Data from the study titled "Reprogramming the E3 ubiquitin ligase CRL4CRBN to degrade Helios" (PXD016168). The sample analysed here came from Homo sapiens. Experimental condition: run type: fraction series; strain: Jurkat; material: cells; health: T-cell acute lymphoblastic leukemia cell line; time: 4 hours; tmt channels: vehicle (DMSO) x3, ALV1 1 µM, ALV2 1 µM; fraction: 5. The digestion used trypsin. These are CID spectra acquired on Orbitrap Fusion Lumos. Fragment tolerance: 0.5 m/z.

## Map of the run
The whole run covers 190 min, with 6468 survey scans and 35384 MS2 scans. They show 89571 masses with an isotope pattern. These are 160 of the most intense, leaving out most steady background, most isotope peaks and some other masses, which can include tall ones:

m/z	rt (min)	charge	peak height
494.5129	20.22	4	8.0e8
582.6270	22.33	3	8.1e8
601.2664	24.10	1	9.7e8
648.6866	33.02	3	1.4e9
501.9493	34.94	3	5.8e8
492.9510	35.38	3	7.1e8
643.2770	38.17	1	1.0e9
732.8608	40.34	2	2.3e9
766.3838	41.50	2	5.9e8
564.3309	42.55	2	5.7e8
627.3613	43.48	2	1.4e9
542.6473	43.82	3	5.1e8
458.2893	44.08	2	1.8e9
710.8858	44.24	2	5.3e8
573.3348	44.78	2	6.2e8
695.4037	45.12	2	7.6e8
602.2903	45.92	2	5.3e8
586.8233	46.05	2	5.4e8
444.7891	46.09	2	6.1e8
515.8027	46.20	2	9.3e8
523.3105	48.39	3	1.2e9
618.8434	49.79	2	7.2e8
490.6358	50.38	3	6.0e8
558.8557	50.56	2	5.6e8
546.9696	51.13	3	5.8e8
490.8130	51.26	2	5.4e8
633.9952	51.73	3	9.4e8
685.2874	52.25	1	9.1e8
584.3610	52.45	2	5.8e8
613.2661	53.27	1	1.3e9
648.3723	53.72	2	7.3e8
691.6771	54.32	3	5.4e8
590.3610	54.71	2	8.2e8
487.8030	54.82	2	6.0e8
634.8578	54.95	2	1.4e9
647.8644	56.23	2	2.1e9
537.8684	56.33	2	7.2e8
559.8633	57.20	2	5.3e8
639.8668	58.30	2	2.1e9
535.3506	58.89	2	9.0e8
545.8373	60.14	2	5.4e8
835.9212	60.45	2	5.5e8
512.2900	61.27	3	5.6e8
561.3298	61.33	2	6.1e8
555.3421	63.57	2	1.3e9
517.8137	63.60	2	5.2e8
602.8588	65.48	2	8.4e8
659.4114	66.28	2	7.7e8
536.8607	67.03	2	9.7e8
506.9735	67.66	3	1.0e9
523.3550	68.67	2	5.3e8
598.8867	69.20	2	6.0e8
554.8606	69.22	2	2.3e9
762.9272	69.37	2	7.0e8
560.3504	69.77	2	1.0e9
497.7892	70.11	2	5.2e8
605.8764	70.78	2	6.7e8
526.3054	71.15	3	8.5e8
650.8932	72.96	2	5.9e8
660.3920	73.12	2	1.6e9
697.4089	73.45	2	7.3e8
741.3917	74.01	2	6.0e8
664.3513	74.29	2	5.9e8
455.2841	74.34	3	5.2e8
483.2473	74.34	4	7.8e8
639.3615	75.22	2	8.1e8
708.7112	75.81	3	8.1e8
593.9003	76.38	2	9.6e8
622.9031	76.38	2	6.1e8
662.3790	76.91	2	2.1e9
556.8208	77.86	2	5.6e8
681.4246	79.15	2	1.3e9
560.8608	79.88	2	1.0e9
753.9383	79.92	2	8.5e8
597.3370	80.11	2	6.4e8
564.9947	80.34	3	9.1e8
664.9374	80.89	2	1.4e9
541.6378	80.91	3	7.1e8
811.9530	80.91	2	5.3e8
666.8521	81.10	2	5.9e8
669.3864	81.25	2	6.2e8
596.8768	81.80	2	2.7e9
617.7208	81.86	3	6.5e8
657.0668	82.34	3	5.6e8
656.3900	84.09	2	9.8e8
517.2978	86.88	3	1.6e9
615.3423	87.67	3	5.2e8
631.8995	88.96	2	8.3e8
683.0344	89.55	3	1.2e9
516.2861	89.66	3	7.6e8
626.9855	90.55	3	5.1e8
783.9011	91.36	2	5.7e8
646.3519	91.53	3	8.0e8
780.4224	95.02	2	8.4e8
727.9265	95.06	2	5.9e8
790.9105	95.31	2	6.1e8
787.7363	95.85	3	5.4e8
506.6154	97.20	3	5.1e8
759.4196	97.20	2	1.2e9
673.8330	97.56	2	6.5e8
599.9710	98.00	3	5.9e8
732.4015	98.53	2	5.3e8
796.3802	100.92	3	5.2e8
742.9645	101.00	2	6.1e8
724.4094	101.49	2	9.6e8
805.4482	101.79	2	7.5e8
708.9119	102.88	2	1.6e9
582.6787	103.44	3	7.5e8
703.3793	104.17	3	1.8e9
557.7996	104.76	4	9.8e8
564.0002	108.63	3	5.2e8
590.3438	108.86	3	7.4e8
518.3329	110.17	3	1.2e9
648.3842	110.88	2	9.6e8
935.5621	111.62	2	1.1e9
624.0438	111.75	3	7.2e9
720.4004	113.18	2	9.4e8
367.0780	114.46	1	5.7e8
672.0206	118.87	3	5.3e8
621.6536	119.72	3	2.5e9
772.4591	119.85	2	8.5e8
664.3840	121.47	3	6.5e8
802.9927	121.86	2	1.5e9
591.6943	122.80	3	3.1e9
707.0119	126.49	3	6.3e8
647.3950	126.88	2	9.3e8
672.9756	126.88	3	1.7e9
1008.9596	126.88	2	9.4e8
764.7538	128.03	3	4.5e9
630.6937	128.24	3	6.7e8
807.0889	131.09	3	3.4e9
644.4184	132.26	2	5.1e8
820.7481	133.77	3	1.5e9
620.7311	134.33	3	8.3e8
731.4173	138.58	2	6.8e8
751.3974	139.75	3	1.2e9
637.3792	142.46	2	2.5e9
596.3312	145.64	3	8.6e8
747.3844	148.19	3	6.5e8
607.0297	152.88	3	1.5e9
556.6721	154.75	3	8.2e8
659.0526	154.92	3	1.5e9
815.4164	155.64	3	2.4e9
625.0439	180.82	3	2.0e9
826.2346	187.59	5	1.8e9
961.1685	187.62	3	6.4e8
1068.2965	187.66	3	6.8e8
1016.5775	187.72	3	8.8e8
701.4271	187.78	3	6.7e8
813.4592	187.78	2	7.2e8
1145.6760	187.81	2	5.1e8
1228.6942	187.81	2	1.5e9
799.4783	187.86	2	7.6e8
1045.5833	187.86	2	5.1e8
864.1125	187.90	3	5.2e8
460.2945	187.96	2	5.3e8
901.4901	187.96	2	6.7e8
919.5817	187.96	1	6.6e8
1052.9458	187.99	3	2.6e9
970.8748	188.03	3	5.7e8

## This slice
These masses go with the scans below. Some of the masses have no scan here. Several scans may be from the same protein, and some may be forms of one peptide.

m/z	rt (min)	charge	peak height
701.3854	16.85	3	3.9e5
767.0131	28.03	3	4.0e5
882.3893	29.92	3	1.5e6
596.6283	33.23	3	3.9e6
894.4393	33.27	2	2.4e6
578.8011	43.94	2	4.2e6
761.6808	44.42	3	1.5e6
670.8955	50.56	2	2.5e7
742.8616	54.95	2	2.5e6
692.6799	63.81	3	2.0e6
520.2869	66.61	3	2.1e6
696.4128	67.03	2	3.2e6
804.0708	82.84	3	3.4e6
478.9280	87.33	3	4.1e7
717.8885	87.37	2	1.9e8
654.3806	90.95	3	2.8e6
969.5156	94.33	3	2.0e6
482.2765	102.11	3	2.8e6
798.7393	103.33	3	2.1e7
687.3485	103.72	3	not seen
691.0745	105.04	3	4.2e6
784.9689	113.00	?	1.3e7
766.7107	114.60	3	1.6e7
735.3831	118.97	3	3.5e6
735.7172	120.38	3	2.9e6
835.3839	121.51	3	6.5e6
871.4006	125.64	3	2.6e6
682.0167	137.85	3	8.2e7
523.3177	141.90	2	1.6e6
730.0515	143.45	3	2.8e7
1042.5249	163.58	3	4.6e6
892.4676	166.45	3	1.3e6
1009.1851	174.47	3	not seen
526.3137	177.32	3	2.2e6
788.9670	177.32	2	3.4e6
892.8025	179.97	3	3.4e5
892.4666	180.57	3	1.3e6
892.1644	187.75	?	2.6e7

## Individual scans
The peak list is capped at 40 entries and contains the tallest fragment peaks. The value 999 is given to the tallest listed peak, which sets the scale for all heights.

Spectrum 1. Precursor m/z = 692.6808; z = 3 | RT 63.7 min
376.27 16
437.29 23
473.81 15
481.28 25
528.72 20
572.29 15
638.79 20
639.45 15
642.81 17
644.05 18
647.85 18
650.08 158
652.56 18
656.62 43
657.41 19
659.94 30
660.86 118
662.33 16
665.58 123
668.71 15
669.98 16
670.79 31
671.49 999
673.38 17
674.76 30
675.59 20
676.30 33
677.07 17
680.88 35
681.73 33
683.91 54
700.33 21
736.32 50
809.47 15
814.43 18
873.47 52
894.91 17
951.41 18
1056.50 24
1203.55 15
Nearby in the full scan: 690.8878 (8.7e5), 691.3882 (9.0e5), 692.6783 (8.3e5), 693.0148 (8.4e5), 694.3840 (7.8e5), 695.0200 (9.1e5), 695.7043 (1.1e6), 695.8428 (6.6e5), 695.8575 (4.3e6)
Potential peptides:
1. [TMT6plex]-DGGLQNM[Oxidation]ELHGM[Oxidation]IMLR, probability 0.45
2. [TMT6plex]-DGGLQNM[Oxidation]ELHGMIM[Oxidation]LR, probability 0.45
Localization is not certain.
From: Coatomer subunit delta (ARCN1, P48444)
Annotated peaks, taking the likeliest candidate:
y6: 736.32
y7: 873.47
y7++: 437.29
b5: 700.33
b7++: 481.28
b10++: 670.79

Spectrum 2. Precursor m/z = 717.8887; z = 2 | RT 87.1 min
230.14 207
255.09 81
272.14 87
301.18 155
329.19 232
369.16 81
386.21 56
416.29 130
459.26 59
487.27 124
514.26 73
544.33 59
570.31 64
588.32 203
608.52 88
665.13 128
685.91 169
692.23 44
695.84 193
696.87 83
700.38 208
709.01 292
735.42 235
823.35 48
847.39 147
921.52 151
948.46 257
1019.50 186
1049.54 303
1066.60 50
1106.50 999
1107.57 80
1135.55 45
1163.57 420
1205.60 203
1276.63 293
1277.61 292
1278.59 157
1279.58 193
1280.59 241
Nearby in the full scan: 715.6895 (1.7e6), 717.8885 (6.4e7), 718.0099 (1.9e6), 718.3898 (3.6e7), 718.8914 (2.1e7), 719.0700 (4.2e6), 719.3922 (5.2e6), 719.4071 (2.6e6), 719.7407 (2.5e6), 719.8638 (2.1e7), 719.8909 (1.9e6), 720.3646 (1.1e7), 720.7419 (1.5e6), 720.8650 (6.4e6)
Potential peptides:
1. [TMT6plex]-VSATFWQNPR, probability 0.99
From: M1-specific T cell receptor beta chain (TRB, P0DSE2) (or a close relative)
Annotated peaks:
y2: 272.14
y3: 386.21
y4: 514.26
y5: 700.38
y6: 847.39
y7: 948.46
y8: 1019.50
y9: 1106.50
b1: 329.19
b2: 416.29
b3: 487.27
b4: 588.32
b5: 735.42
b6: 921.52
b7: 1049.54
b8: 1163.57
y2-NH3: 255.09
y3-NH3: 369.16
b4-H2O: 570.31
a1: 301.18
a3: 459.26
a8: 1135.55
prec-H2O++: 709.01
y9 M+1: 1107.57

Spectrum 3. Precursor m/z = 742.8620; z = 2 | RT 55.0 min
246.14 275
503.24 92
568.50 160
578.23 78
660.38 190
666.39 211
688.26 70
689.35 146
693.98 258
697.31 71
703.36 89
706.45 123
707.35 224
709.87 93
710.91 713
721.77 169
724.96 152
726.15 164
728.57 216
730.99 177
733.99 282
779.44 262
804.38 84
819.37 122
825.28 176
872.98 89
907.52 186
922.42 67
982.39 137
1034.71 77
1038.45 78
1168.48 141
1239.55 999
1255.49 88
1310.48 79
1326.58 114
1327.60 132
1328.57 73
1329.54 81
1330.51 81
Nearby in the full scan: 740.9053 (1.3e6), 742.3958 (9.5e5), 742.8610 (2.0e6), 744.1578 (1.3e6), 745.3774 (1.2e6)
Potential peptides:
1. [TMT6plex]-SWYIQGC[Carbamidomethyl]DAR, probability 0.99
From: E3 ubiquitin-protein ligase TRIM23 (TRIM23, P36406)
Annotated peaks:
y2: 246.14
y5: 578.23
y6: 706.45
y7: 819.37
y8: 982.39
y9: 1168.48
b2: 503.24
b3: 666.39
b4: 779.44
b5: 907.52
b8: 1239.55
b9: 1310.48
y6-H2O: 688.26
y6-NH3: 689.35
prec-H2O++: 733.99

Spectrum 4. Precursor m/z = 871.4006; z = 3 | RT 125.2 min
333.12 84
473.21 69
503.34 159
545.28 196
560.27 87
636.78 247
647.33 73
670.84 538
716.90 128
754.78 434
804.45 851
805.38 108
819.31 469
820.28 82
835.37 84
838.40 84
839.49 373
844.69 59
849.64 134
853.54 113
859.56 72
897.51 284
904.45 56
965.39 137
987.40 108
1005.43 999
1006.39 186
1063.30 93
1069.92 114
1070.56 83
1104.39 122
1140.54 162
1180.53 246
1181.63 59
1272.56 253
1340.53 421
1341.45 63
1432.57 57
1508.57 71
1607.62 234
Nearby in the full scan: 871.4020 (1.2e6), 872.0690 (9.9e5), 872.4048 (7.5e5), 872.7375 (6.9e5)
Potential peptides:
1. [TMT6plex]-EWPYC[Carbamidomethyl]SQC[Carbamidomethyl]PAVWN[Deamidated]GSGAVSAR, probability 0.95
From: Syntaxin-binding protein 3 (STXBP3, O00186)
Annotated peaks:
y3: 333.12
y6: 560.27
y7: 647.33
y9: 819.31
y10: 1005.43
y11: 1104.39
y13: 1272.56
y13++: 636.78
y14: 1432.57
y14++: 716.90
y17++: 904.45
b2: 545.28
b5: 965.39
b7: 1180.53
b8: 1340.53
b8++: 670.84
b10: 1508.57
b10++: 754.78
b11: 1607.62
b11++: 804.45
b12++: 897.51
b18++: 1140.54
y10-H2O: 987.40
y5 or y10++: 503.34
y9 M+1: 820.28
y10 M+1: 1006.39
b7 M+1: 1181.63
b8 M+1: 1341.45

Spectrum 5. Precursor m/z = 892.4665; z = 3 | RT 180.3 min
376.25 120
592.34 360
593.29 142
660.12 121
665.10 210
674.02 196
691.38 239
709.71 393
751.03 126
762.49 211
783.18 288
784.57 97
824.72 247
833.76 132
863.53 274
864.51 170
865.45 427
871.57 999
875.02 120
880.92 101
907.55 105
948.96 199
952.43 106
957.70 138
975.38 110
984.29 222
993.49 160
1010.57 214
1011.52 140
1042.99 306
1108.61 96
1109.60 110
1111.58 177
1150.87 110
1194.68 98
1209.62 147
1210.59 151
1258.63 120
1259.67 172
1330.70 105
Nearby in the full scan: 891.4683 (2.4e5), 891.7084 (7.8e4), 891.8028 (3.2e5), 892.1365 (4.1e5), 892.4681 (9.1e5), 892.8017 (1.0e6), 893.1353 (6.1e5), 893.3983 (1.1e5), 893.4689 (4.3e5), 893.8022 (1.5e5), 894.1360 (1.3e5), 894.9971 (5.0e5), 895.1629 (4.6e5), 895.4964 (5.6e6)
Potential peptides:
1. [TMT6plex]-LTFGESLMTHAM[Oxidation]TFTAVSEK[TMT6plex], probability 0.99
From: Bleomycin hydrolase (BLMH, Q13867)
Annotated peaks:
y1: 376.25
y3: 592.34
y4: 691.38
y5: 762.49
y6: 863.53
y7: 1010.57
y8: 1111.58
y9: 1258.63
y12++: 784.57
b8: 1108.61
b9: 1209.62
b10++: 674.02
b11++: 709.71
b12++: 783.18
b13++: 833.76
b15++: 957.70
b19++: 1150.87
b10-H2O++ or y10++: 665.10
y17++ or b17++: 1042.99
y3 M+1: 593.29
y7 M+1: 1011.52

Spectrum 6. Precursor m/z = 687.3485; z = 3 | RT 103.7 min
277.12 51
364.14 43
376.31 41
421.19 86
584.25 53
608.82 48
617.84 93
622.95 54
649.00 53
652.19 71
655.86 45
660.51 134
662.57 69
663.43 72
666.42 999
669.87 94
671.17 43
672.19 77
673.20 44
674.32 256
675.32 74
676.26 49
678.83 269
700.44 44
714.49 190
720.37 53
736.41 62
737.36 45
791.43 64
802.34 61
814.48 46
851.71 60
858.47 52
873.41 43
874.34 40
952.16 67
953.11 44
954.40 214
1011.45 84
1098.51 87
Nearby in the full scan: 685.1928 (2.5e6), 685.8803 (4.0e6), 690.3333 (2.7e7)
Potential peptides:
1. [TMT6plex]-DGGLQNMELHGM[Oxidation]IMLR, probability 0.40
2. [TMT6plex]-DGGLQNMELHGMIM[Oxidation]LR, probability 0.35
3. [TMT6plex]-DGGLQNM[Oxidation]ELHGMIMLR, probability 0.15
Localization is not certain.
From: Coatomer subunit delta (ARCN1, P48444)
Annotated peaks, taking the likeliest candidate:
y6: 736.41
y7: 873.41
y15++: 858.47
b5: 700.44
b6: 814.48
y9-NH3: 1098.51

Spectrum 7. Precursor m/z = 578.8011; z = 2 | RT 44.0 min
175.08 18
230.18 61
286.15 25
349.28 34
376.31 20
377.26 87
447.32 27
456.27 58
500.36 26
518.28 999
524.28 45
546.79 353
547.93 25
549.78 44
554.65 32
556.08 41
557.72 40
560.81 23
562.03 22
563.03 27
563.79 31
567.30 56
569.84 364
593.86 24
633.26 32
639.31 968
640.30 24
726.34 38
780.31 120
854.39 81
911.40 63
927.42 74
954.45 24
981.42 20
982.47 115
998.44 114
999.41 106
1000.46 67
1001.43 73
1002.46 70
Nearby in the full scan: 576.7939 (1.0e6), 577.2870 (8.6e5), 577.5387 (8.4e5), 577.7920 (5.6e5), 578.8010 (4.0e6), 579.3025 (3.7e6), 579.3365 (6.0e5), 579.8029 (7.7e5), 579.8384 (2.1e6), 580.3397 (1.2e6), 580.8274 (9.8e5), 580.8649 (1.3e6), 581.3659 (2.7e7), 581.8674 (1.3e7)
Potential peptides:
1. [TMT6plex]-FFDSQGAR, probability 0.99
From: Treslin (TICRR, Q7Z2Z1)
Annotated peaks:
y1: 175.08
y5: 518.28
y6: 633.26
y7: 780.31
b1: 377.26
b2: 524.28
b3: 639.31
b4: 726.34
b5: 854.39
b6: 911.40
b7: 982.47
y3-NH3: 286.15
y5-H2O: 500.36
a1: 349.28
a7: 954.45
prec-H2O++: 569.84
b3 M+1: 640.30

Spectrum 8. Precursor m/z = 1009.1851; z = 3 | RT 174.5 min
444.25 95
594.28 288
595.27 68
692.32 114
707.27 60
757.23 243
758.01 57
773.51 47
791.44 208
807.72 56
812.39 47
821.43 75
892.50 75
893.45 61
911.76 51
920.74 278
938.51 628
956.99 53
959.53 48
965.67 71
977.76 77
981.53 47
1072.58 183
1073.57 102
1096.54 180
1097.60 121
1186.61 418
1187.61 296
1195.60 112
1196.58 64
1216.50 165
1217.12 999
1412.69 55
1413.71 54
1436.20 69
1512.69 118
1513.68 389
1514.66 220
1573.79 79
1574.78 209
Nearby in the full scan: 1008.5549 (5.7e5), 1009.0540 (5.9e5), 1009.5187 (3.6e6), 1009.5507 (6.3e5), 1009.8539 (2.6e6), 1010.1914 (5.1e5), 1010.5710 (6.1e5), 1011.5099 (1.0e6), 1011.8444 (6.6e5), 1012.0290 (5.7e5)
Potential peptides:
1. [TMT6plex]-QQPTQFINPETPGYVGFANLPNQVH, probability 0.99
From: Septin-2 (SEPTIN2, Q15019)
Annotated peaks:
y5: 594.28
y6: 707.27
y7: 821.43
y8: 892.50
y10: 1096.54
y11: 1195.60
y14: 1512.69
y14++: 757.23
y15++: 807.72
y17++: 920.74
y18++: 977.76
b5: 812.39
b6: 959.53
b7: 1072.58
b8: 1186.61
b10: 1412.69
b11: 1513.68
b15++: 965.67
b20++: 1217.12
b24++: 1436.20
y5 M+1: 595.27
b7 M+1: 1073.57
y10 M+1: 1097.60
b8 M+1: 1187.61
y11 M+1: 1196.58
b10 M+1: 1413.71
b11 M+1: 1514.66

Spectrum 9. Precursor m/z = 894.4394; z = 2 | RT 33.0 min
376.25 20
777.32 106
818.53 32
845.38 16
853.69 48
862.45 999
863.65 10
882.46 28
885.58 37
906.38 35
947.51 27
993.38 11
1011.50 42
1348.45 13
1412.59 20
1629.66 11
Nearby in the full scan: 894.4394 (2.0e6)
Potential peptides:
1. [TMT6plex]-ASNC[Carbamidomethyl]DEPM[Oxidation]YVK[TMT6plex], probability 0.90
From: Small ribosomal subunit protein eS12 (RPS12, P25398)
Annotated peaks:
y1: 376.25
y5: 882.46
y6: 1011.50
b5: 777.32
b6: 906.38
b10: 1412.59
prec-H2O++: 885.58

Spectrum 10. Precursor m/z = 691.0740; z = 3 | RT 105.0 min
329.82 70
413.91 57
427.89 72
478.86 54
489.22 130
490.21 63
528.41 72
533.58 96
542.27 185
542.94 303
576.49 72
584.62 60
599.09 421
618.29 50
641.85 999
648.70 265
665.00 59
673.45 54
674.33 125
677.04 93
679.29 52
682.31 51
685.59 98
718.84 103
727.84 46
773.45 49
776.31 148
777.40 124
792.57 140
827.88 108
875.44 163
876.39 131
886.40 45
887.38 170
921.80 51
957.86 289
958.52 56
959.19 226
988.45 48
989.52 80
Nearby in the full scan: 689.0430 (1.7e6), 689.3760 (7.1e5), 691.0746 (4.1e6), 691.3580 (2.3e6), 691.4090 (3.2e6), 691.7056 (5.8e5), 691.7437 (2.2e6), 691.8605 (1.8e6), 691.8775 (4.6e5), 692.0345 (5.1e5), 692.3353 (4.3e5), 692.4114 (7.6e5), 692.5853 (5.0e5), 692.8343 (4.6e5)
Potential peptides:
1. [TMT6plex]-AK[TMT6plex]PVTQIVSAEAWGR, probability 0.99
From: M1-specific T cell receptor beta chain (TRB, P0DSE2) (or a close relative)
Annotated peaks:
y4: 489.22
y5: 618.29
y7: 776.31
y8: 875.44
y9: 988.45
b2++: 329.82
b4++: 427.89
b6++: 542.27
b7++: 599.09
b8++: 648.70
b12++: 827.88

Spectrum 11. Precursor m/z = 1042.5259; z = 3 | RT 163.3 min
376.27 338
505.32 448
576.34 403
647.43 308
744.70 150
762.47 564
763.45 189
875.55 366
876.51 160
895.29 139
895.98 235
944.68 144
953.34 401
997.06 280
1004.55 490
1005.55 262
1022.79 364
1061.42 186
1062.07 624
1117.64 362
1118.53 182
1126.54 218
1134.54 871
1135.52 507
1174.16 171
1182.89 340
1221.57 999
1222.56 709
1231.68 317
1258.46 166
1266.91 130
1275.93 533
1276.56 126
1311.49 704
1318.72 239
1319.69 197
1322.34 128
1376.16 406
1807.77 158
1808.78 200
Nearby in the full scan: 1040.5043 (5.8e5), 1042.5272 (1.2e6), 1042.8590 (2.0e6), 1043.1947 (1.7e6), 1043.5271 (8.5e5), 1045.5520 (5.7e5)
Potential peptides:
1. [TMT6plex]-MTNNEDSLSPTSSTLSNLELDAAEK[TMT6plex], probability 0.99
From: Myocardin-related transcription factor B (MRTFB, Q9ULH7)
Annotated peaks:
y1: 376.27
y2: 505.32
y4: 647.43
y5: 762.47
y6: 875.55
y7: 1004.55
y8: 1117.64
y9: 1231.68
y10: 1318.72
y16++: 953.34
b8: 1134.54
b9: 1221.57
b18++: 1061.42
b20++: 1182.89
b23++: 1311.49
y3 or b3: 576.34
b15-H2O++ or y15-H2O++: 895.29
b22-H2O++ or y22-H2O++: 1266.91
y22++ or b22++: 1275.93
b15 or y15: 1807.77
y5 M+1: 763.45
y6 M+1: 876.51
y7 M+1: 1005.55
y8 M+1: 1118.53
b8 M+1: 1135.52
b9 M+1: 1222.56
y10 M+1: 1319.69

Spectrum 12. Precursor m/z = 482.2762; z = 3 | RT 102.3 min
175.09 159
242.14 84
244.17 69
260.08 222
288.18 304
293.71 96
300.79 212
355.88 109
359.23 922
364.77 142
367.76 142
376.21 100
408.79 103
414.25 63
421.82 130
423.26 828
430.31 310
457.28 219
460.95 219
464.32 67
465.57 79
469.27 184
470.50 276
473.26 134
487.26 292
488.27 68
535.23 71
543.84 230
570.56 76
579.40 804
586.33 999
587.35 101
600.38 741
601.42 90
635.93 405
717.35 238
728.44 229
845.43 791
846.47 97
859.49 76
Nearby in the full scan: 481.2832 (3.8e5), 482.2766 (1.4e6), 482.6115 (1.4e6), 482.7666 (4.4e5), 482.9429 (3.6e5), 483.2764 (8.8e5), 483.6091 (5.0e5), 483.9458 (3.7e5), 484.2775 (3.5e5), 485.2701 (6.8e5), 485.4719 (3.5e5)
Potential peptides:
1. [TMT6plex]-NIEMQLQAIR, probability 0.99
From: Cilia- and flagella-associated protein 36 (CFAP36, Q96G28)
Annotated peaks:
y1: 175.09
y2: 288.18
y3: 359.23
y4: 487.26
y4++: 244.17
y5: 600.38
y5++: 300.79
y6: 728.44
y6++: 364.77
y7: 859.49
y7++: 430.31
b2: 457.28
b3: 586.33
b3++: 293.71
b4: 717.35
b5: 845.43
b5++: 423.26
b7++: 543.84
b8++: 579.40
b9++: 635.93
y4-H2O: 469.27
b5-H2O++: 414.25
b8-H2O++: 570.56
y4 M+1: 488.27
b3 M+1: 587.35
y5 M+1: 601.42
b5 M+1: 846.47

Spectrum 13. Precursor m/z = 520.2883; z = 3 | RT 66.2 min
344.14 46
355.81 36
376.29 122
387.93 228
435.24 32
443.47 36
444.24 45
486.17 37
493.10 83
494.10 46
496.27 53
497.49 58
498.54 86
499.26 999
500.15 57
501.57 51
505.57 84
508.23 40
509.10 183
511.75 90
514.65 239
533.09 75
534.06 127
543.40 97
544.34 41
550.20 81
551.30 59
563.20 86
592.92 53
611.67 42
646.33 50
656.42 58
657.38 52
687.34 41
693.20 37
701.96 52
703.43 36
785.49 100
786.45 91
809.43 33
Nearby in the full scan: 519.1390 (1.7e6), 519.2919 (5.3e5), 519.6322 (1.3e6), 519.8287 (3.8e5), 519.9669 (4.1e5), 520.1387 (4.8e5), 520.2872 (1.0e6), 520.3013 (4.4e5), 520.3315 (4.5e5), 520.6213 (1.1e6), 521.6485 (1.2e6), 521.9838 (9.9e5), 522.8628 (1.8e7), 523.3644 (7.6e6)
Potential peptides:
1. [TMT6plex]-LTVLESHDM[Oxidation]LR, probability 0.99
From: Ubiquitin-protein ligase E3B (UBE3B, Q7Z3V4)
Annotated peaks:
y3: 435.24
y4: 550.20
y5: 687.34
y5++: 344.14
y6++: 387.93
y8++: 509.10
b2: 444.24
b3: 543.40
b4: 656.42
b5: 785.49
b7++: 505.57
b8++: 563.20
prec-H2O+++: 514.65
b3 M+1: 544.34

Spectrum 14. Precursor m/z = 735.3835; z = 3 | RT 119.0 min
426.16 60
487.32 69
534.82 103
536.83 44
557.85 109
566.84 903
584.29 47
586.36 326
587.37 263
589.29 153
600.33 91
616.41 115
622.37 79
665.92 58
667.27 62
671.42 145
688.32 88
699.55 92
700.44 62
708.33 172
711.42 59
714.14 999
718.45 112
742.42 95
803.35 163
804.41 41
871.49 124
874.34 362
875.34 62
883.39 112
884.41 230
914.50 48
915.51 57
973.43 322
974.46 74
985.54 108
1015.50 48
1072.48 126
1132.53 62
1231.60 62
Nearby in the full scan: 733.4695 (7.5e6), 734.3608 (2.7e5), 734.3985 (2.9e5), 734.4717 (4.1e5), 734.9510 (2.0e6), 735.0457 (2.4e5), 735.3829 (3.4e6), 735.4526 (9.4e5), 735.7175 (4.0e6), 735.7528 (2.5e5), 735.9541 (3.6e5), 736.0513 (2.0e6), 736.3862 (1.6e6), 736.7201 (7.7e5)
Potential peptides:
1. [TMT6plex]-LSGIAAENM[Oxidation]VVADVYNHR, probability 0.99
From: Ubiquitin carboxyl-terminal hydrolase 4 (USP4, Q13107)
Annotated peaks:
y3: 426.16
y4: 589.29
y5: 688.32
y6: 803.35
y7: 874.34
y8: 973.43
y9: 1072.48
y9++: 536.83
y11++: 667.27
b3: 487.32
b4: 600.33
b5: 671.42
b6: 742.42
b7: 871.49
b8: 985.54
b9: 1132.53
b9++: 566.84
b10: 1231.60
b10++: 616.41
b11++: 665.92
b17++: 1015.50
b9-H2O++: 557.85
y6 M+1: 804.41
y7 M+1: 875.34
y8 M+1: 974.46

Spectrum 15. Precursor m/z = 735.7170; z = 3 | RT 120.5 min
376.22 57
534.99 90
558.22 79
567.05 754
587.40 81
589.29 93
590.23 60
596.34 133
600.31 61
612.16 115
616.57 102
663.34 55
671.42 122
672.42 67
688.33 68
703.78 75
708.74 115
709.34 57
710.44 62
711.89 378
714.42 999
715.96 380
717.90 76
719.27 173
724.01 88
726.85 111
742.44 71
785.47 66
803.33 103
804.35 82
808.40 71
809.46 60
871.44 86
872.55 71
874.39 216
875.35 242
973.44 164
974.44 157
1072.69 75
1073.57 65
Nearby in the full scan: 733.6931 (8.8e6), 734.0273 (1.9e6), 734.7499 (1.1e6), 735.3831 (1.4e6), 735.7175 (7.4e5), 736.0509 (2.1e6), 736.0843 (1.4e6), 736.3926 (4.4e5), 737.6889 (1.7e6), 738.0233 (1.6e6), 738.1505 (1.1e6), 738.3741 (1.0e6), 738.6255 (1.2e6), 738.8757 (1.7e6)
Potential peptides:
1. [TMT6plex]-LSGIAAENM[Oxidation]VVADVYNHR via the M+1 peak, probability 0.99
From: Ubiquitin carboxyl-terminal hydrolase 4 (USP4, Q13107)
Annotated peaks:
y4: 589.29
y5: 688.33
y6: 803.33
y7: 874.39
y8: 973.44
b4: 600.31
b5: 671.42
b6: 742.44
b7: 871.44
b9++: 567.05
b10++: 616.57
b14++: 808.40
a6: 714.42
b5 M+1: 672.42

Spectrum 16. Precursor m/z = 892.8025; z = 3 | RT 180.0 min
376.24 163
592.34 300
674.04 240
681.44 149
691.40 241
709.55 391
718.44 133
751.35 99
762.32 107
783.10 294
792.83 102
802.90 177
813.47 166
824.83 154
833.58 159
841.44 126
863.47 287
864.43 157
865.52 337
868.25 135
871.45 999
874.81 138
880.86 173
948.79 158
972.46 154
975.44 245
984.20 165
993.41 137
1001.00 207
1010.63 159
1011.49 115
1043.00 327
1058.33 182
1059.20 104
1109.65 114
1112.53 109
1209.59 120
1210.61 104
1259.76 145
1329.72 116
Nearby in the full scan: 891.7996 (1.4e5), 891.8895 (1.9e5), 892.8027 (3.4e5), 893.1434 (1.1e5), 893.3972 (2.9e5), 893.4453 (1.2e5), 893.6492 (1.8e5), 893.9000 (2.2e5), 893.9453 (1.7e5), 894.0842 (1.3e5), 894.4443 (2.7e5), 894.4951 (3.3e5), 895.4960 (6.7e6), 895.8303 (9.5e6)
Potential peptides:
1. [TMT6plex]-LTFGESLMTHAM[Oxidation]TFTAVSEK[TMT6plex] via the M+1 peak, probability 0.98
From: Bleomycin hydrolase (BLMH, Q13867)
Annotated peaks:
y1: 376.24
y3: 592.34
y4: 691.40
y5: 762.32
y6: 863.47
y7: 1010.63
y10: 1329.72
b9: 1209.59
b10++: 674.04
b11++: 709.55
b12++: 783.10
b13++: 833.58
b16-H2O++: 984.20
y17++ or b17++: 1043.00
y7 M+1: 1011.49
b9 M+1: 1210.61

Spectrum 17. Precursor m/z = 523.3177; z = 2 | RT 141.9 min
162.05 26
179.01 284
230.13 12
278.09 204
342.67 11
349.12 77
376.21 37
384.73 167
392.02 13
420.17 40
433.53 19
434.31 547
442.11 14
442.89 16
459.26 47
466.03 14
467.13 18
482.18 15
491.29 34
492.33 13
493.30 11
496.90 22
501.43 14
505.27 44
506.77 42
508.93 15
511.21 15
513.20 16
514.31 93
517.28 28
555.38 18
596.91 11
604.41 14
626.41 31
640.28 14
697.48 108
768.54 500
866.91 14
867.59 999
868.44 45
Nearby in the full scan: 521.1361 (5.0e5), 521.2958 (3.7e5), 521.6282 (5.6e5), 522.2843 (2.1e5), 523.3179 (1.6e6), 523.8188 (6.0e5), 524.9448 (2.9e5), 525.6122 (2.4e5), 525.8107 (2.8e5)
Potential peptides:
1. [TMT6plex]-VLLAAAVC[Carbamidomethyl], probability 0.99
From: Coatomer subunit delta (ARCN1, P48444)
Annotated peaks:
y1: 179.01
y2: 278.09
y3: 349.12
y4: 420.17
y5: 491.29
b4: 626.41
b5: 697.48
b6: 768.54
b7: 867.59
y1-NH3: 162.05
prec-H2O++: 514.31
y5 M+1: 492.33
b7 M+1: 868.44

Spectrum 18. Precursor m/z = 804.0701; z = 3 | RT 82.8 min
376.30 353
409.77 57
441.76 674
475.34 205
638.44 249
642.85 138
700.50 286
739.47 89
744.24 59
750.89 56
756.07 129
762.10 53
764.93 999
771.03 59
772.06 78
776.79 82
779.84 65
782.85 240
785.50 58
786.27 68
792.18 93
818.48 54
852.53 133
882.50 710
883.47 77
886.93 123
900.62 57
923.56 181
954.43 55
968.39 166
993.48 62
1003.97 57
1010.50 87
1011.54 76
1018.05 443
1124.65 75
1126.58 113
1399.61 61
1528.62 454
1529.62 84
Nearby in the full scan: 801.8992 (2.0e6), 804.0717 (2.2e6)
Against scan 9, the neutral mass is about 622.32 Da heavier. Shared peaks include scan 9's y1 and y5. Shifted by that mass: scan 9's b5 to 1399.61 (b10 here), b6 to 1528.62 (b11 here).
Potential peptides:
1. [TMT6plex]-HLC[Carbamidomethyl]VLASNC[Carbamidomethyl]DEPM[Oxidation]YVK[TMT6plex], probability 0.99
From: Small ribosomal subunit protein eS12 (RPS12, P25398)
Annotated peaks:
y1: 376.30
y2: 475.34
y3: 638.44
y4: 785.50
y5: 882.50
y5++: 441.76
y7: 1126.58
y10++: 744.24
y11++: 779.84
b4: 739.47
b5: 852.53
b6: 923.56
b7: 1010.50
b8: 1124.65
b9++: 642.85
b10: 1399.61
b10++: 700.50
b11: 1528.62
b11++: 764.93
b13++: 886.93
b14++: 968.39
b15++: 1018.05
y11-H2O++: 771.03
b11-H2O++: 756.07
y5 M+1: 883.47
b11 M+1: 1529.62

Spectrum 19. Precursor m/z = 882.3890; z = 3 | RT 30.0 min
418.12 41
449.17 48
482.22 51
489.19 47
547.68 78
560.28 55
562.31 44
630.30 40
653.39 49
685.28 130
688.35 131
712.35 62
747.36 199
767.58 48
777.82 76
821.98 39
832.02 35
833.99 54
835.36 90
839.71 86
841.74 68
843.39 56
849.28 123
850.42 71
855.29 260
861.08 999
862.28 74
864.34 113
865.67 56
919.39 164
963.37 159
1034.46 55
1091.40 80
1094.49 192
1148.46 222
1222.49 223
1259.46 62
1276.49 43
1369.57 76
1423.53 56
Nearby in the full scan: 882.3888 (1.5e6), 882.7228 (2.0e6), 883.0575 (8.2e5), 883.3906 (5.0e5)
Potential peptides:
1. [TMT6plex]-MQAQM[Oxidation]QMQM[Oxidation]QGGDGDGGALGHHV, probability 0.98
From: Septin-2 (SEPTIN2, Q15019)
Annotated peaks:
y4: 449.17
y5: 562.31
y8: 747.36
y10: 919.39
y11: 1034.46
y12: 1091.40
y13: 1148.46
y14: 1276.49
y15: 1423.53
y15++: 712.35
y17++: 841.74
b2: 489.19
b3: 560.28
b4: 688.35
b5: 835.36
b6: 963.37
b7: 1094.49
b8: 1222.49
b9: 1369.57
b9++: 685.28
b11++: 777.82
b13++: 864.34
y14-NH3: 1259.46
b13-H2O++ or b13-NH3++: 855.29

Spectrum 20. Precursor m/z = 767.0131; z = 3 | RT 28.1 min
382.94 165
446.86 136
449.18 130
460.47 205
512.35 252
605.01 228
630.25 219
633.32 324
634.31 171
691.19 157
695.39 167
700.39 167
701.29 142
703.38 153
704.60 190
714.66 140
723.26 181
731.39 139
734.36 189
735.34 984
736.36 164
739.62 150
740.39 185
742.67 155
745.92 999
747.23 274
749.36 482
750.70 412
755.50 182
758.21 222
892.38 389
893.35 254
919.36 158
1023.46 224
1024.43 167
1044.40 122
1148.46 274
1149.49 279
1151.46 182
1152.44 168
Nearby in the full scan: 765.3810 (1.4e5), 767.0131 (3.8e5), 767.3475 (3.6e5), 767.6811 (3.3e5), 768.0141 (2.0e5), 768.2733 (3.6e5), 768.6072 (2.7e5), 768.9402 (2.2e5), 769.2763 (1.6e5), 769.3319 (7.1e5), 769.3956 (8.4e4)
Relative to scan 19, the neutral mass is about 346.13 Da lighter. Recurring here: that scan's y4, y10 and y13. Shifted by that mass: scan 19's b9 to 1023.46 (b6 here).
Potential peptides:
1. [TMT6plex]-QM[Oxidation]QMQMQGGDGDGGALGHHV, probability 0.60
2. [TMT6plex]-QMQM[Oxidation]QMQGGDGDGGALGHHV, probability 0.25
Localization is not certain.
From: Septin-2 (SEPTIN2, Q15019)
Annotated peaks, taking the likeliest candidate:
y4: 449.18
y10: 919.36
y10++: 460.47
y13: 1148.46
y15++: 704.60
b5: 892.38
b6: 1023.46
b7: 1151.46
y15-H2O++: 695.39
y6 or b3: 633.32
y8 or b4-NH3: 747.23
b5 M+1: 893.35
b6 M+1: 1024.43
b7 M+1: 1152.44

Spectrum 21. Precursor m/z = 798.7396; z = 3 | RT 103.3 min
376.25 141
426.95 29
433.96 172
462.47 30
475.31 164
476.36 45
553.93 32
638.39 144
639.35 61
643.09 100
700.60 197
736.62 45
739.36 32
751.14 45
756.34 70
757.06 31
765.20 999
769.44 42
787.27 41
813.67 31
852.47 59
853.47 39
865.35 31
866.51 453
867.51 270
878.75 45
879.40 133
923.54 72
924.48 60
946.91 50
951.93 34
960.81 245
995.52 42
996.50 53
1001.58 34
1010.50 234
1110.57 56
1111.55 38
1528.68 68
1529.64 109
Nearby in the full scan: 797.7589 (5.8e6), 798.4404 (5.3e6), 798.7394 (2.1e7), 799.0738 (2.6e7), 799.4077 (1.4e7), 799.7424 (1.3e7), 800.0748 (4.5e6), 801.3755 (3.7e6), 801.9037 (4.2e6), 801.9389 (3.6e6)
Relative to scan 18, the neutral mass is about 15.99 Da lighter. Shared peaks include scan 18's b7, b9++, b10++, b11, b11++, y1, y2 and y3. Moved by the same mass, divided by the ion's charge: scan 18's b13++ to 879.40, b14++ to 960.81, y4 to 769.44, y5 to 866.51, y5++ to 433.96.
Potential peptides:
1. [TMT6plex]-HLC[Carbamidomethyl]VLASNC[Carbamidomethyl]DEPMYVK[TMT6plex], probability 0.99
From: Small ribosomal subunit protein eS12 (RPS12, P25398)
Annotated peaks:
y1: 376.25
y2: 475.31
y3: 638.39
y4: 769.44
y5: 866.51
y5++: 433.96
y6: 995.52
y7: 1110.57
y10++: 736.62
b4: 739.36
b5: 852.47
b5++: 426.95
b6: 923.54
b7: 1010.50
b9++: 643.09
b10++: 700.60
b11: 1528.68
b11++: 765.20
b13++: 879.40
b14++: 960.81
b8-H2O++: 553.93
y2 M+1: 476.36
y3 M+1: 639.35
b5 M+1: 853.47
y5 M+1: 867.51
y7 M+1: 1111.55

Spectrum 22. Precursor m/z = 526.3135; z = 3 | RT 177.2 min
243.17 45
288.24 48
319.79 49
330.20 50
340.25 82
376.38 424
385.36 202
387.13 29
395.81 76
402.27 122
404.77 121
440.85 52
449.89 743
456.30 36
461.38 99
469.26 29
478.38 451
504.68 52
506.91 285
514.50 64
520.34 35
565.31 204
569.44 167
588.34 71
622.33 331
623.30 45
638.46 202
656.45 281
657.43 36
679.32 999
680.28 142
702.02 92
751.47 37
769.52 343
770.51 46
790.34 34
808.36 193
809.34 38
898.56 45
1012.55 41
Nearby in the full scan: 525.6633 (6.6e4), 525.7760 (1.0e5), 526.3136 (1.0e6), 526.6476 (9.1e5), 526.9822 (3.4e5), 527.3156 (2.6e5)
Potential peptides:
1. [TMT6plex]-LILSLEGGYNLR, probability 0.99
From: Protein deacetylase HDAC6 (HDAC6, Q9UBN7)
Annotated peaks:
y2: 288.24
y3: 402.27
y4: 565.31
y5: 622.33
y6: 679.32
y6++: 340.25
y7: 808.36
y7++: 404.77
y8++: 461.38
y9++: 504.68
b2: 456.30
b3: 569.44
b4: 656.45
b5: 769.52
b6: 898.56
b6++: 449.89
b7++: 478.38
b8: 1012.55
b8++: 506.91
b9++: 588.34
b11++: 702.02
y7-H2O: 790.34
y7-H2O++: 395.81
b4-H2O: 638.46
b5-H2O: 751.47
b6-H2O++: 440.85
b7-H2O++: 469.26
b5++ or y3-NH3: 385.36
prec-H2O+++: 520.34
y5 M+1: 623.30
b4 M+1: 657.43
y6 M+1: 680.28
b5 M+1: 770.51
y7 M+1: 809.34

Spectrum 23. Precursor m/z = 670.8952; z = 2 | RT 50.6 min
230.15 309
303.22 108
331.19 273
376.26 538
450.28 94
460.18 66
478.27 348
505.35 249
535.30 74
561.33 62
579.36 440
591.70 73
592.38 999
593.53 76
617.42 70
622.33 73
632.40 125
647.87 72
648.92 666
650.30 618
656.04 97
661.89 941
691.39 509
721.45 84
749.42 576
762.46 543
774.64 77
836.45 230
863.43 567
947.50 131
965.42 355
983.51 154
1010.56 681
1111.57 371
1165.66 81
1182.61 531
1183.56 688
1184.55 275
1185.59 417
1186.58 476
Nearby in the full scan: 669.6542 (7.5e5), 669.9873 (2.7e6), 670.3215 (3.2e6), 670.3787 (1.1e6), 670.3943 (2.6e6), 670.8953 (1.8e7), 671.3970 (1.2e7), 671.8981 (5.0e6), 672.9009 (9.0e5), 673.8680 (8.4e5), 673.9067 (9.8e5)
Relative to scan 5, the neutral mass is about 1334.60 Da lighter. Recurring here: scan 5's y1, y3, y4, y5, y6 and y7.
Potential peptides:
1. [TMT6plex]-TFTAVSEK[TMT6plex], probability 0.99
From: Bleomycin hydrolase (BLMH, Q13867)
Annotated peaks:
y1: 376.26
y2: 505.35
y3: 592.38
y4: 691.39
y5: 762.46
y6: 863.43
y7: 1010.56
b1: 331.19
b2: 478.27
b3: 579.36
b4: 650.30
b5: 749.42
b6: 836.45
b7: 965.42
b2-H2O: 460.18
b3-H2O: 561.33
b4-H2O: 632.40
b7-H2O: 947.50
a1: 303.22
a2: 450.28
a4: 622.33
a5: 721.45
prec-H2O++: 661.89
y3 M+1: 593.53

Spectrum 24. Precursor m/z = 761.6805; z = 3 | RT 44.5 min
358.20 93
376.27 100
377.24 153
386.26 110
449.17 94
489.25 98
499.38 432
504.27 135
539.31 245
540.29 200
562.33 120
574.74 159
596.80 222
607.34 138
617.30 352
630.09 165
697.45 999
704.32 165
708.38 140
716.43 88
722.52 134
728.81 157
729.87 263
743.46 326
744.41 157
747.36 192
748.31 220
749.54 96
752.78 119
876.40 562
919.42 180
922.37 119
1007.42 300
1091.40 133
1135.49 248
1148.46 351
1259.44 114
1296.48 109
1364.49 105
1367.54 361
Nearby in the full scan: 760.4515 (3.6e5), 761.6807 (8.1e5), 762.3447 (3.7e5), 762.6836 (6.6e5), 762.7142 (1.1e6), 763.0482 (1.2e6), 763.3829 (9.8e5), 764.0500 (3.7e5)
Compared with scan 19, this peptide measures about 362.13 Da lighter. The peaks in common include scan 19's y4, y5, y8, y10, y12 and y13. Moved by the same mass, divided by the ion's charge: scan 19's b9 to 1007.42 (b6 here), b9++ to 504.27 (b6++ here), b11++ to 596.80 (b8++ here).
Potential peptides:
1. [TMT6plex]-QMQMQMQGGDGDGGALGHHV, probability 0.99
From: Septin-2 (SEPTIN2, Q15019)
Annotated peaks:
y4: 449.17
y5: 562.33
y8: 747.36
y10: 919.42
y12: 1091.40
y13: 1148.46
y13++: 574.74
y15++: 704.32
b1: 358.20
b2: 489.25
b3: 617.30
b4: 748.31
b5: 876.40
b6: 1007.42
b6++: 504.27
b7: 1135.49
b8++: 596.80
b10: 1364.49

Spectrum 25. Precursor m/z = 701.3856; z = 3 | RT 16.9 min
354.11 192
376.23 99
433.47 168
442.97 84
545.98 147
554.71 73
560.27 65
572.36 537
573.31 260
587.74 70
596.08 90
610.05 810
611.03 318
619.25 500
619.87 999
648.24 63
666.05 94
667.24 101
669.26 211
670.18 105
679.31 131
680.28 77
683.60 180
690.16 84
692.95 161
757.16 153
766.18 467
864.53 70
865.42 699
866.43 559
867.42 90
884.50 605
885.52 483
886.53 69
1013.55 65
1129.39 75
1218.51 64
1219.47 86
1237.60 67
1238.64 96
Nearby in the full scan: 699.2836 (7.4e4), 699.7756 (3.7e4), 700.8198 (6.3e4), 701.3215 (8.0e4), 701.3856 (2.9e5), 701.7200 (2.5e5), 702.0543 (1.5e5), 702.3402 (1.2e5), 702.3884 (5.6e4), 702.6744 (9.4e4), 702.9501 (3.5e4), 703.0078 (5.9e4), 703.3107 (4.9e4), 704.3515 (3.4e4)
Potential peptides:
1. [TMT6plex]-ENSHPAPQQPSQPVK[TMT6plex], probability 0.90
From: Treslin (TICRR, Q7Z2Z1)
Annotated peaks:
y1: 376.23
y3: 572.36
y6: 884.50
y6++: 442.97
y9: 1237.60
y9++: 619.25
b3: 560.27
b6: 865.42
b6++: 433.47
b8++: 545.98
b9: 1218.51
b9++: 610.05
b12++: 766.18
b4-H2O: 679.31
b11-H2O++: 692.95
a4: 669.26
y3 M+1: 573.31

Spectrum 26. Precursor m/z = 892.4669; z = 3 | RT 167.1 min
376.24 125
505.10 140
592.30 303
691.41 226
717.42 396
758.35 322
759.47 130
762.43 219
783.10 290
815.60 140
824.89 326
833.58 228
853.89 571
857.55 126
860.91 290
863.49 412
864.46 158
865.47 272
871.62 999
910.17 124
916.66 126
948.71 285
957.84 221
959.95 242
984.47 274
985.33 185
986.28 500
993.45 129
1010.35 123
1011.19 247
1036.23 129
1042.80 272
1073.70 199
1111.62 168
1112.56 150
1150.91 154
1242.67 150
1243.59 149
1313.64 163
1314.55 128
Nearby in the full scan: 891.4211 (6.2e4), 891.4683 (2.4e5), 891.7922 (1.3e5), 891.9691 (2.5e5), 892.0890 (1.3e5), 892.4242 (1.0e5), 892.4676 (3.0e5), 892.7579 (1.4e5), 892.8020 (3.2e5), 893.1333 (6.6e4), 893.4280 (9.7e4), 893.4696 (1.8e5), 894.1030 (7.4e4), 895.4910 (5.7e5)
Same precursor as scan 5, but 13 min earlier. A modification may sit on another residue here, which would move the fragments between the two sites. The peaks in common include that scan's b15++, b19++, y1, y3, y4, y5, y6 and y8.
Potential peptides:
1. [TMT6plex]-LTFGESLM[Oxidation]THAMTFTAVSEK[TMT6plex], probability 0.99
From: Bleomycin hydrolase (BLMH, Q13867)
Annotated peaks:
y1: 376.24
y3: 592.30
y4: 691.41
y5: 762.43
y6: 863.49
y8: 1111.62
y9: 1242.67
y10: 1313.64
b11++: 717.42
b12++: 783.10
b13++: 833.58
b15++: 957.84
b19++: 1150.91
b13-H2O++ or b13-NH3++: 824.89
b16++ or y7-NH3: 993.45
b17++ or y17++: 1042.80
y8 M+1: 1112.56
y10 M+1: 1314.55

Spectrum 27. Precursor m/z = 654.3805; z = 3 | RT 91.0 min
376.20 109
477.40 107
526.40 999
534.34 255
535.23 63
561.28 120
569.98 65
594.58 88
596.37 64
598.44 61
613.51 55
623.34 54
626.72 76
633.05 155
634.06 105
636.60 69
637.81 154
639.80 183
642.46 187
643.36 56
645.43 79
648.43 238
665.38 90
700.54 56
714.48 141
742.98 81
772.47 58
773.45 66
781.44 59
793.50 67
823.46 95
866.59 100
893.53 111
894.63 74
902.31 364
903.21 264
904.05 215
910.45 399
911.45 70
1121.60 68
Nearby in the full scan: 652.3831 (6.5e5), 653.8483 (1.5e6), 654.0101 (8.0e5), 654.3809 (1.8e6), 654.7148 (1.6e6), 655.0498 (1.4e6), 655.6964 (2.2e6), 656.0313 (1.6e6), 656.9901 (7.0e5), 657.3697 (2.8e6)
Potential peptides:
1. [TMT6plex]-NLRPLLDSGTMGTK[TMT6plex], probability 0.99
From: Ubiquitin-like modifier-activating enzyme 6 (UBA6, A0AVT1)
Annotated peaks:
y1: 376.20
y2: 477.40
y3: 534.34
y4: 665.38
y6: 823.46
y7: 910.45
b3: 613.51
b7++: 526.40
b9++: 598.44
b11++: 714.48
b12++: 742.98
b13++: 793.50
b3-NH3: 596.37
b10-H2O++: 639.80
y3 M+1: 535.23
y7 M+1: 911.45

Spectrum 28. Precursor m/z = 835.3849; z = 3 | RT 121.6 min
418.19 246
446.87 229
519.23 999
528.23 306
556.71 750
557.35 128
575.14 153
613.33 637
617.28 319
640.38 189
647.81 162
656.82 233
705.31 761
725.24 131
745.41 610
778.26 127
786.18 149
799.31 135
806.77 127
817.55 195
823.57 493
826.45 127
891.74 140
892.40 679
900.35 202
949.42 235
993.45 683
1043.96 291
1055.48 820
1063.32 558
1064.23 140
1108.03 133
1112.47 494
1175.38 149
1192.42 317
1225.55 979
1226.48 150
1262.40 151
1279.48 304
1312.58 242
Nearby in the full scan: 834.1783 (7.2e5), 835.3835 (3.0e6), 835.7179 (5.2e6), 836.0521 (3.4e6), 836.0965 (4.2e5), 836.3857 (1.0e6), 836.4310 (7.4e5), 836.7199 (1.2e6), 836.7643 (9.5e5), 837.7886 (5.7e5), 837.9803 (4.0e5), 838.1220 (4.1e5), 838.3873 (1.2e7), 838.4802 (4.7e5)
Potential peptides:
1. [TMT6plex]-C[Carbamidomethyl]QVQFYGLSENDEWTQDR, probability 0.99
From: M1-specific T cell receptor beta chain (TRB, P0DSE2) (or a close relative)
Annotated peaks:
y3: 418.19
y4: 519.23
y5: 705.31
y7: 949.42
y8: 1063.32
y9: 1192.42
y10: 1279.48
y10++: 640.38
y12++: 725.24
y13++: 806.77
b3: 617.28
b4: 745.41
b5: 892.40
b5++: 446.87
b6: 1055.48
b6++: 528.23
b7: 1112.47
b8: 1225.55
b9: 1312.58
b9++: 656.82
b11++: 778.26
b13++: 900.35
b14++: 993.45
b15++: 1043.96
b16++: 1108.03
y9-NH3: 1175.38
b9-H2O++: 647.81
y8 M+1: 1064.23
b8 M+1: 1226.48

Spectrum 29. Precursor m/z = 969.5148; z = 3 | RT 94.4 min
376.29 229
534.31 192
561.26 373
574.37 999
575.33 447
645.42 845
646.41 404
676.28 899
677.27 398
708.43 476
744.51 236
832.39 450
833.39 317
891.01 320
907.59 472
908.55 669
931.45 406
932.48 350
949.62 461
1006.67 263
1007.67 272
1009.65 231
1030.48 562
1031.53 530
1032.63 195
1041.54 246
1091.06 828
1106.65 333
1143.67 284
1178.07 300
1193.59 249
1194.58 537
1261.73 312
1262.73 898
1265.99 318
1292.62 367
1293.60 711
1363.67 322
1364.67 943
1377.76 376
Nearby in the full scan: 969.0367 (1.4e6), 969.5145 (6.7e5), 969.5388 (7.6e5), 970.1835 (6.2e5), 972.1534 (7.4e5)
Potential peptides:
1. [TMT6plex]-HANSMVSENVIQSTAVTTVSSGTK[TMT6plex], probability 0.85
From: Aminoacyl tRNA synthase complex-interacting multifunctional protein 1 (AIMP1, Q12904)
Annotated peaks:
y1: 376.29
y3: 534.31
y5: 708.43
y7: 908.55
y8: 1009.65
y21++: 1178.07
b16++: 949.62
b20++: 1143.67
b23++: 1265.99
b18-H2O++: 1041.54

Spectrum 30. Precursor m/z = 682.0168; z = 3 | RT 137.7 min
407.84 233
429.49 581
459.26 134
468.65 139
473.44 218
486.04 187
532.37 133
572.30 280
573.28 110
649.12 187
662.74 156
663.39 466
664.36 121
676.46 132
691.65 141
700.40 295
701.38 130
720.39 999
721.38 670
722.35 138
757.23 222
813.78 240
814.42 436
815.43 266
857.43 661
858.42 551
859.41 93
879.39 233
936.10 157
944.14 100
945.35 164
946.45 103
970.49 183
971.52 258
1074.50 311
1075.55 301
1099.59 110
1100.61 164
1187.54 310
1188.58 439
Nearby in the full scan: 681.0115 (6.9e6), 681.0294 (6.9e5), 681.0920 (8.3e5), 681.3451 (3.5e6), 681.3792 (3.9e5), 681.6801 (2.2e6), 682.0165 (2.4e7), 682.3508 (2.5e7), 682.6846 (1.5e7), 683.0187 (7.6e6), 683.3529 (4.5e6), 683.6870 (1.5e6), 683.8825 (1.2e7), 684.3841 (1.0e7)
Potential peptides:
1. [TMT6plex]-DGGLQNMELHGMIMLR, probability 0.99
From: Coatomer subunit delta (ARCN1, P48444)
Annotated peaks:
y4: 532.37
y5: 663.39
y6: 720.39
y7: 857.43
y7++: 429.49
y8: 970.49
y8++: 486.04
y9: 1099.59
b3: 459.26
b4: 572.30
b5: 700.40
b6: 814.42
b6++: 407.84
b7: 945.35
b8: 1074.50
b9: 1187.54
b10++: 662.74
b11++: 691.65
b12++: 757.23
b14++: 879.39
b4 M+1: 573.28
y5 M+1: 664.36
b5 M+1: 701.38
b6 M+1: 815.43
b7 M+1: 946.45

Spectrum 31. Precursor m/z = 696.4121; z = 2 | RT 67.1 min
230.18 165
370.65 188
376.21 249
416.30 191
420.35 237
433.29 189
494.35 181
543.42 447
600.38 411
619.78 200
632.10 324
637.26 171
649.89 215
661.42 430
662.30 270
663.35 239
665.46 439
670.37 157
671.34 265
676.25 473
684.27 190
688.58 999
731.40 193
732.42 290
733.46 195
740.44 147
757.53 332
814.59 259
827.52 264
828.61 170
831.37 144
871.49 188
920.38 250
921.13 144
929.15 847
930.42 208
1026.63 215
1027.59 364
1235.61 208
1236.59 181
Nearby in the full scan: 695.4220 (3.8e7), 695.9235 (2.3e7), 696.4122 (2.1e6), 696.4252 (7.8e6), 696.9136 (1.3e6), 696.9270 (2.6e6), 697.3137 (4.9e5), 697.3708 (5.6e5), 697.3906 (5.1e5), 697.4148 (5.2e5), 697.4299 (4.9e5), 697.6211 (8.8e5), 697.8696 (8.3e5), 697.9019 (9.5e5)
Potential peptides: not identified

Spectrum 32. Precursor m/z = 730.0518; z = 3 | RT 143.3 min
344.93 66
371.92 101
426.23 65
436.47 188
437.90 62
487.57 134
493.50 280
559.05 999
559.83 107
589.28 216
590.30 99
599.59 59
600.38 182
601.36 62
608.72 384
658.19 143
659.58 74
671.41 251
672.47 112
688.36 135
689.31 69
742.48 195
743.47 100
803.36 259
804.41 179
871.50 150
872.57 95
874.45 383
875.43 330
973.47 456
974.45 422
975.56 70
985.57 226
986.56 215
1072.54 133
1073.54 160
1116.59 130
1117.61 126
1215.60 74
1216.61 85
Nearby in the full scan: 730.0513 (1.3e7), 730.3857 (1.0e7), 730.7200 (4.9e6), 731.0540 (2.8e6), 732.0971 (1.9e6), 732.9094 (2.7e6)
Compared with scan 14, this peptide measures about 16.00 Da lighter. The peaks in common include that scan's b8, y3, y4, y5, y6, y7, y8 and y9. Shifted by that mass, divided by the ion's charge: that scan's b9 to 1116.59, b9++ to 559.05, b10 to 1215.60, b10++ to 608.72, b11++ to 658.19.
Potential peptides:
1. [TMT6plex]-LSGIAAENMVVADVYNHR, probability 0.99
From: Ubiquitin carboxyl-terminal hydrolase 4 (USP4, Q13107)
Annotated peaks:
y3: 426.23
y4: 589.28
y5: 688.36
y5++: 344.93
y6: 803.36
y7: 874.45
y7++: 437.90
y8: 973.47
y9: 1072.54
y11++: 659.58
b4: 600.38
b5: 671.41
b6: 742.48
b6++: 371.92
b7: 871.50
b7++: 436.47
b8: 985.57
b8++: 493.50
b9: 1116.59
b9++: 559.05
b10: 1215.60
b10++: 608.72
b11++: 658.19
b10-H2O++: 599.59
y4 M+1: 590.30
b4 M+1: 601.36
b5 M+1: 672.47
y5 M+1: 689.31
b6 M+1: 743.47
b7 M+1: 872.57

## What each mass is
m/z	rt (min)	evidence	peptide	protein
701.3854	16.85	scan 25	[TMT6plex]-ENSHPAPQQPSQPVK[TMT6plex]	TICRR
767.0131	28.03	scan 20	[TMT6plex]-QM[Oxidation]QMQMQGGDGDGGALGHHV (site uncertain)	SEPTIN2
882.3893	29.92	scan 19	[TMT6plex]-MQAQM[Oxidation]QMQM[Oxidation]QGGDGDGGALGHHV	SEPTIN2
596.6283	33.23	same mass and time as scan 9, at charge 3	[TMT6plex]-ASNC[Carbamidomethyl]DEPM[Oxidation]YVK[TMT6plex]	RPS12
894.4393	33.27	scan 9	[TMT6plex]-ASNC[Carbamidomethyl]DEPM[Oxidation]YVK[TMT6plex]	RPS12
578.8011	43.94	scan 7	[TMT6plex]-FFDSQGAR	TICRR
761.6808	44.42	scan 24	[TMT6plex]-QMQMQMQGGDGDGGALGHHV	SEPTIN2
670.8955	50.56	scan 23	[TMT6plex]-TFTAVSEK[TMT6plex]	BLMH
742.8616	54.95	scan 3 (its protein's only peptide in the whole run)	[TMT6plex]-SWYIQGC[Carbamidomethyl]DAR	TRIM23 (rests on one peptide)
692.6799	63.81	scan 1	[TMT6plex]-DGGLQNM[Oxidation]ELHGM[Oxidation]IMLR (site uncertain)	ARCN1
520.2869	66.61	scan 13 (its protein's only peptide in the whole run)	[TMT6plex]-LTVLESHDM[Oxidation]LR	UBE3B (rests on one peptide)
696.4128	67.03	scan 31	no label	-
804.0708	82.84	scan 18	[TMT6plex]-HLC[Carbamidomethyl]VLASNC[Carbamidomethyl]DEPM[Oxidation]YVK[TMT6plex]	RPS12
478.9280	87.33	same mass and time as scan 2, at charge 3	[TMT6plex]-VSATFWQNPR	TRB (or a close relative)
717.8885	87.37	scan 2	[TMT6plex]-VSATFWQNPR	TRB (or a close relative)
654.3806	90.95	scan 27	[TMT6plex]-NLRPLLDSGTMGTK[TMT6plex]	UBA6
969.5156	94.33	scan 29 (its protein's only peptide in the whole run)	[TMT6plex]-HANSMVSENVIQSTAVTTVSSGTK[TMT6plex]	AIMP1 (rests on one peptide)
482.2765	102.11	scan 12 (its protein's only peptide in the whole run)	[TMT6plex]-NIEMQLQAIR	CFAP36 (rests on one peptide)
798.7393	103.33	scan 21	[TMT6plex]-HLC[Carbamidomethyl]VLASNC[Carbamidomethyl]DEPMYVK[TMT6plex]	RPS12
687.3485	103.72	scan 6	[TMT6plex]-DGGLQNMELHGM[Oxidation]IMLR (site uncertain)	ARCN1
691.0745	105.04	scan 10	[TMT6plex]-AK[TMT6plex]PVTQIVSAEAWGR	TRB (or a close relative)
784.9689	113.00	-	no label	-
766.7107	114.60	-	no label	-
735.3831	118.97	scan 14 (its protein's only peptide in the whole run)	[TMT6plex]-LSGIAAENM[Oxidation]VVADVYNHR	USP4 (rests on one peptide)
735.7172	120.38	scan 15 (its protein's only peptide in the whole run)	[TMT6plex]-LSGIAAENM[Oxidation]VVADVYNHR via the M+1 peak	USP4 (rests on one peptide)
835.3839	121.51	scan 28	[TMT6plex]-C[Carbamidomethyl]QVQFYGLSENDEWTQDR	TRB (or a close relative)
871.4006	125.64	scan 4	[TMT6plex]-EWPYC[Carbamidomethyl]SQC[Carbamidomethyl]PAVWN[Deamidated]GSGAVSAR	STXBP3
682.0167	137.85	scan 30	[TMT6plex]-DGGLQNMELHGMIMLR	ARCN1
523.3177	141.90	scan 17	[TMT6plex]-VLLAAAVC[Carbamidomethyl]	ARCN1
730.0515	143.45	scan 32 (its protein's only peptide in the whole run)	[TMT6plex]-LSGIAAENMVVADVYNHR	USP4 (rests on one peptide)
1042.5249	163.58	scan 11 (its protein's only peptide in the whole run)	[TMT6plex]-MTNNEDSLSPTSSTLSNLELDAAEK[TMT6plex]	MRTFB (rests on one peptide)
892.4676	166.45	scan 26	[TMT6plex]-LTFGESLM[Oxidation]THAMTFTAVSEK[TMT6plex]	BLMH
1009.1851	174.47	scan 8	[TMT6plex]-QQPTQFINPETPGYVGFANLPNQVH	SEPTIN2
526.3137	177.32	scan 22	[TMT6plex]-LILSLEGGYNLR	HDAC6
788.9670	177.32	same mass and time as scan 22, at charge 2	[TMT6plex]-LILSLEGGYNLR	HDAC6
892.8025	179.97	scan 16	[TMT6plex]-LTFGESLMTHAM[Oxidation]TFTAVSEK[TMT6plex] via the M+1 peak	BLMH
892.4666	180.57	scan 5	[TMT6plex]-LTFGESLMTHAM[Oxidation]TFTAVSEK[TMT6plex]	BLMH
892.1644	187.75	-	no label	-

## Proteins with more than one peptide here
- Scans 1, 6, 17 and 30: 2 peptides of Coatomer subunit delta (ARCN1, P48444). These scans cover residues 2-9 and 289-304 of its 511 residues.
- Scans 2, 10 and 28: 3 peptides of M1-specific T cell receptor beta chain (TRB, P0DSE2). These scans cover residues 213-222 and 227-259 of its 310 residues. Each could also come from a close relative.
- Scans 5, 16, 23 and 26: 2 peptides of Bleomycin hydrolase (BLMH, Q13867). These scans cover residues 363-382 of its 455 residues.
- Scans 7 and 25: 2 peptides of Treslin (TICRR, Q7Z2Z1). These scans cover residues 49-56 and 889-903 of its 1910 residues.
- Scans 8, 19, 20 and 24: 3 peptides of Septin-2 (SEPTIN2, Q15019). These scans cover residues 4-28 and 339-361 of its 361 residues.
- Scans 9, 18 and 21: 2 peptides of Small ribosomal subunit protein eS12 (RPS12, P25398). These scans cover residues 48-63 of its 132 residues.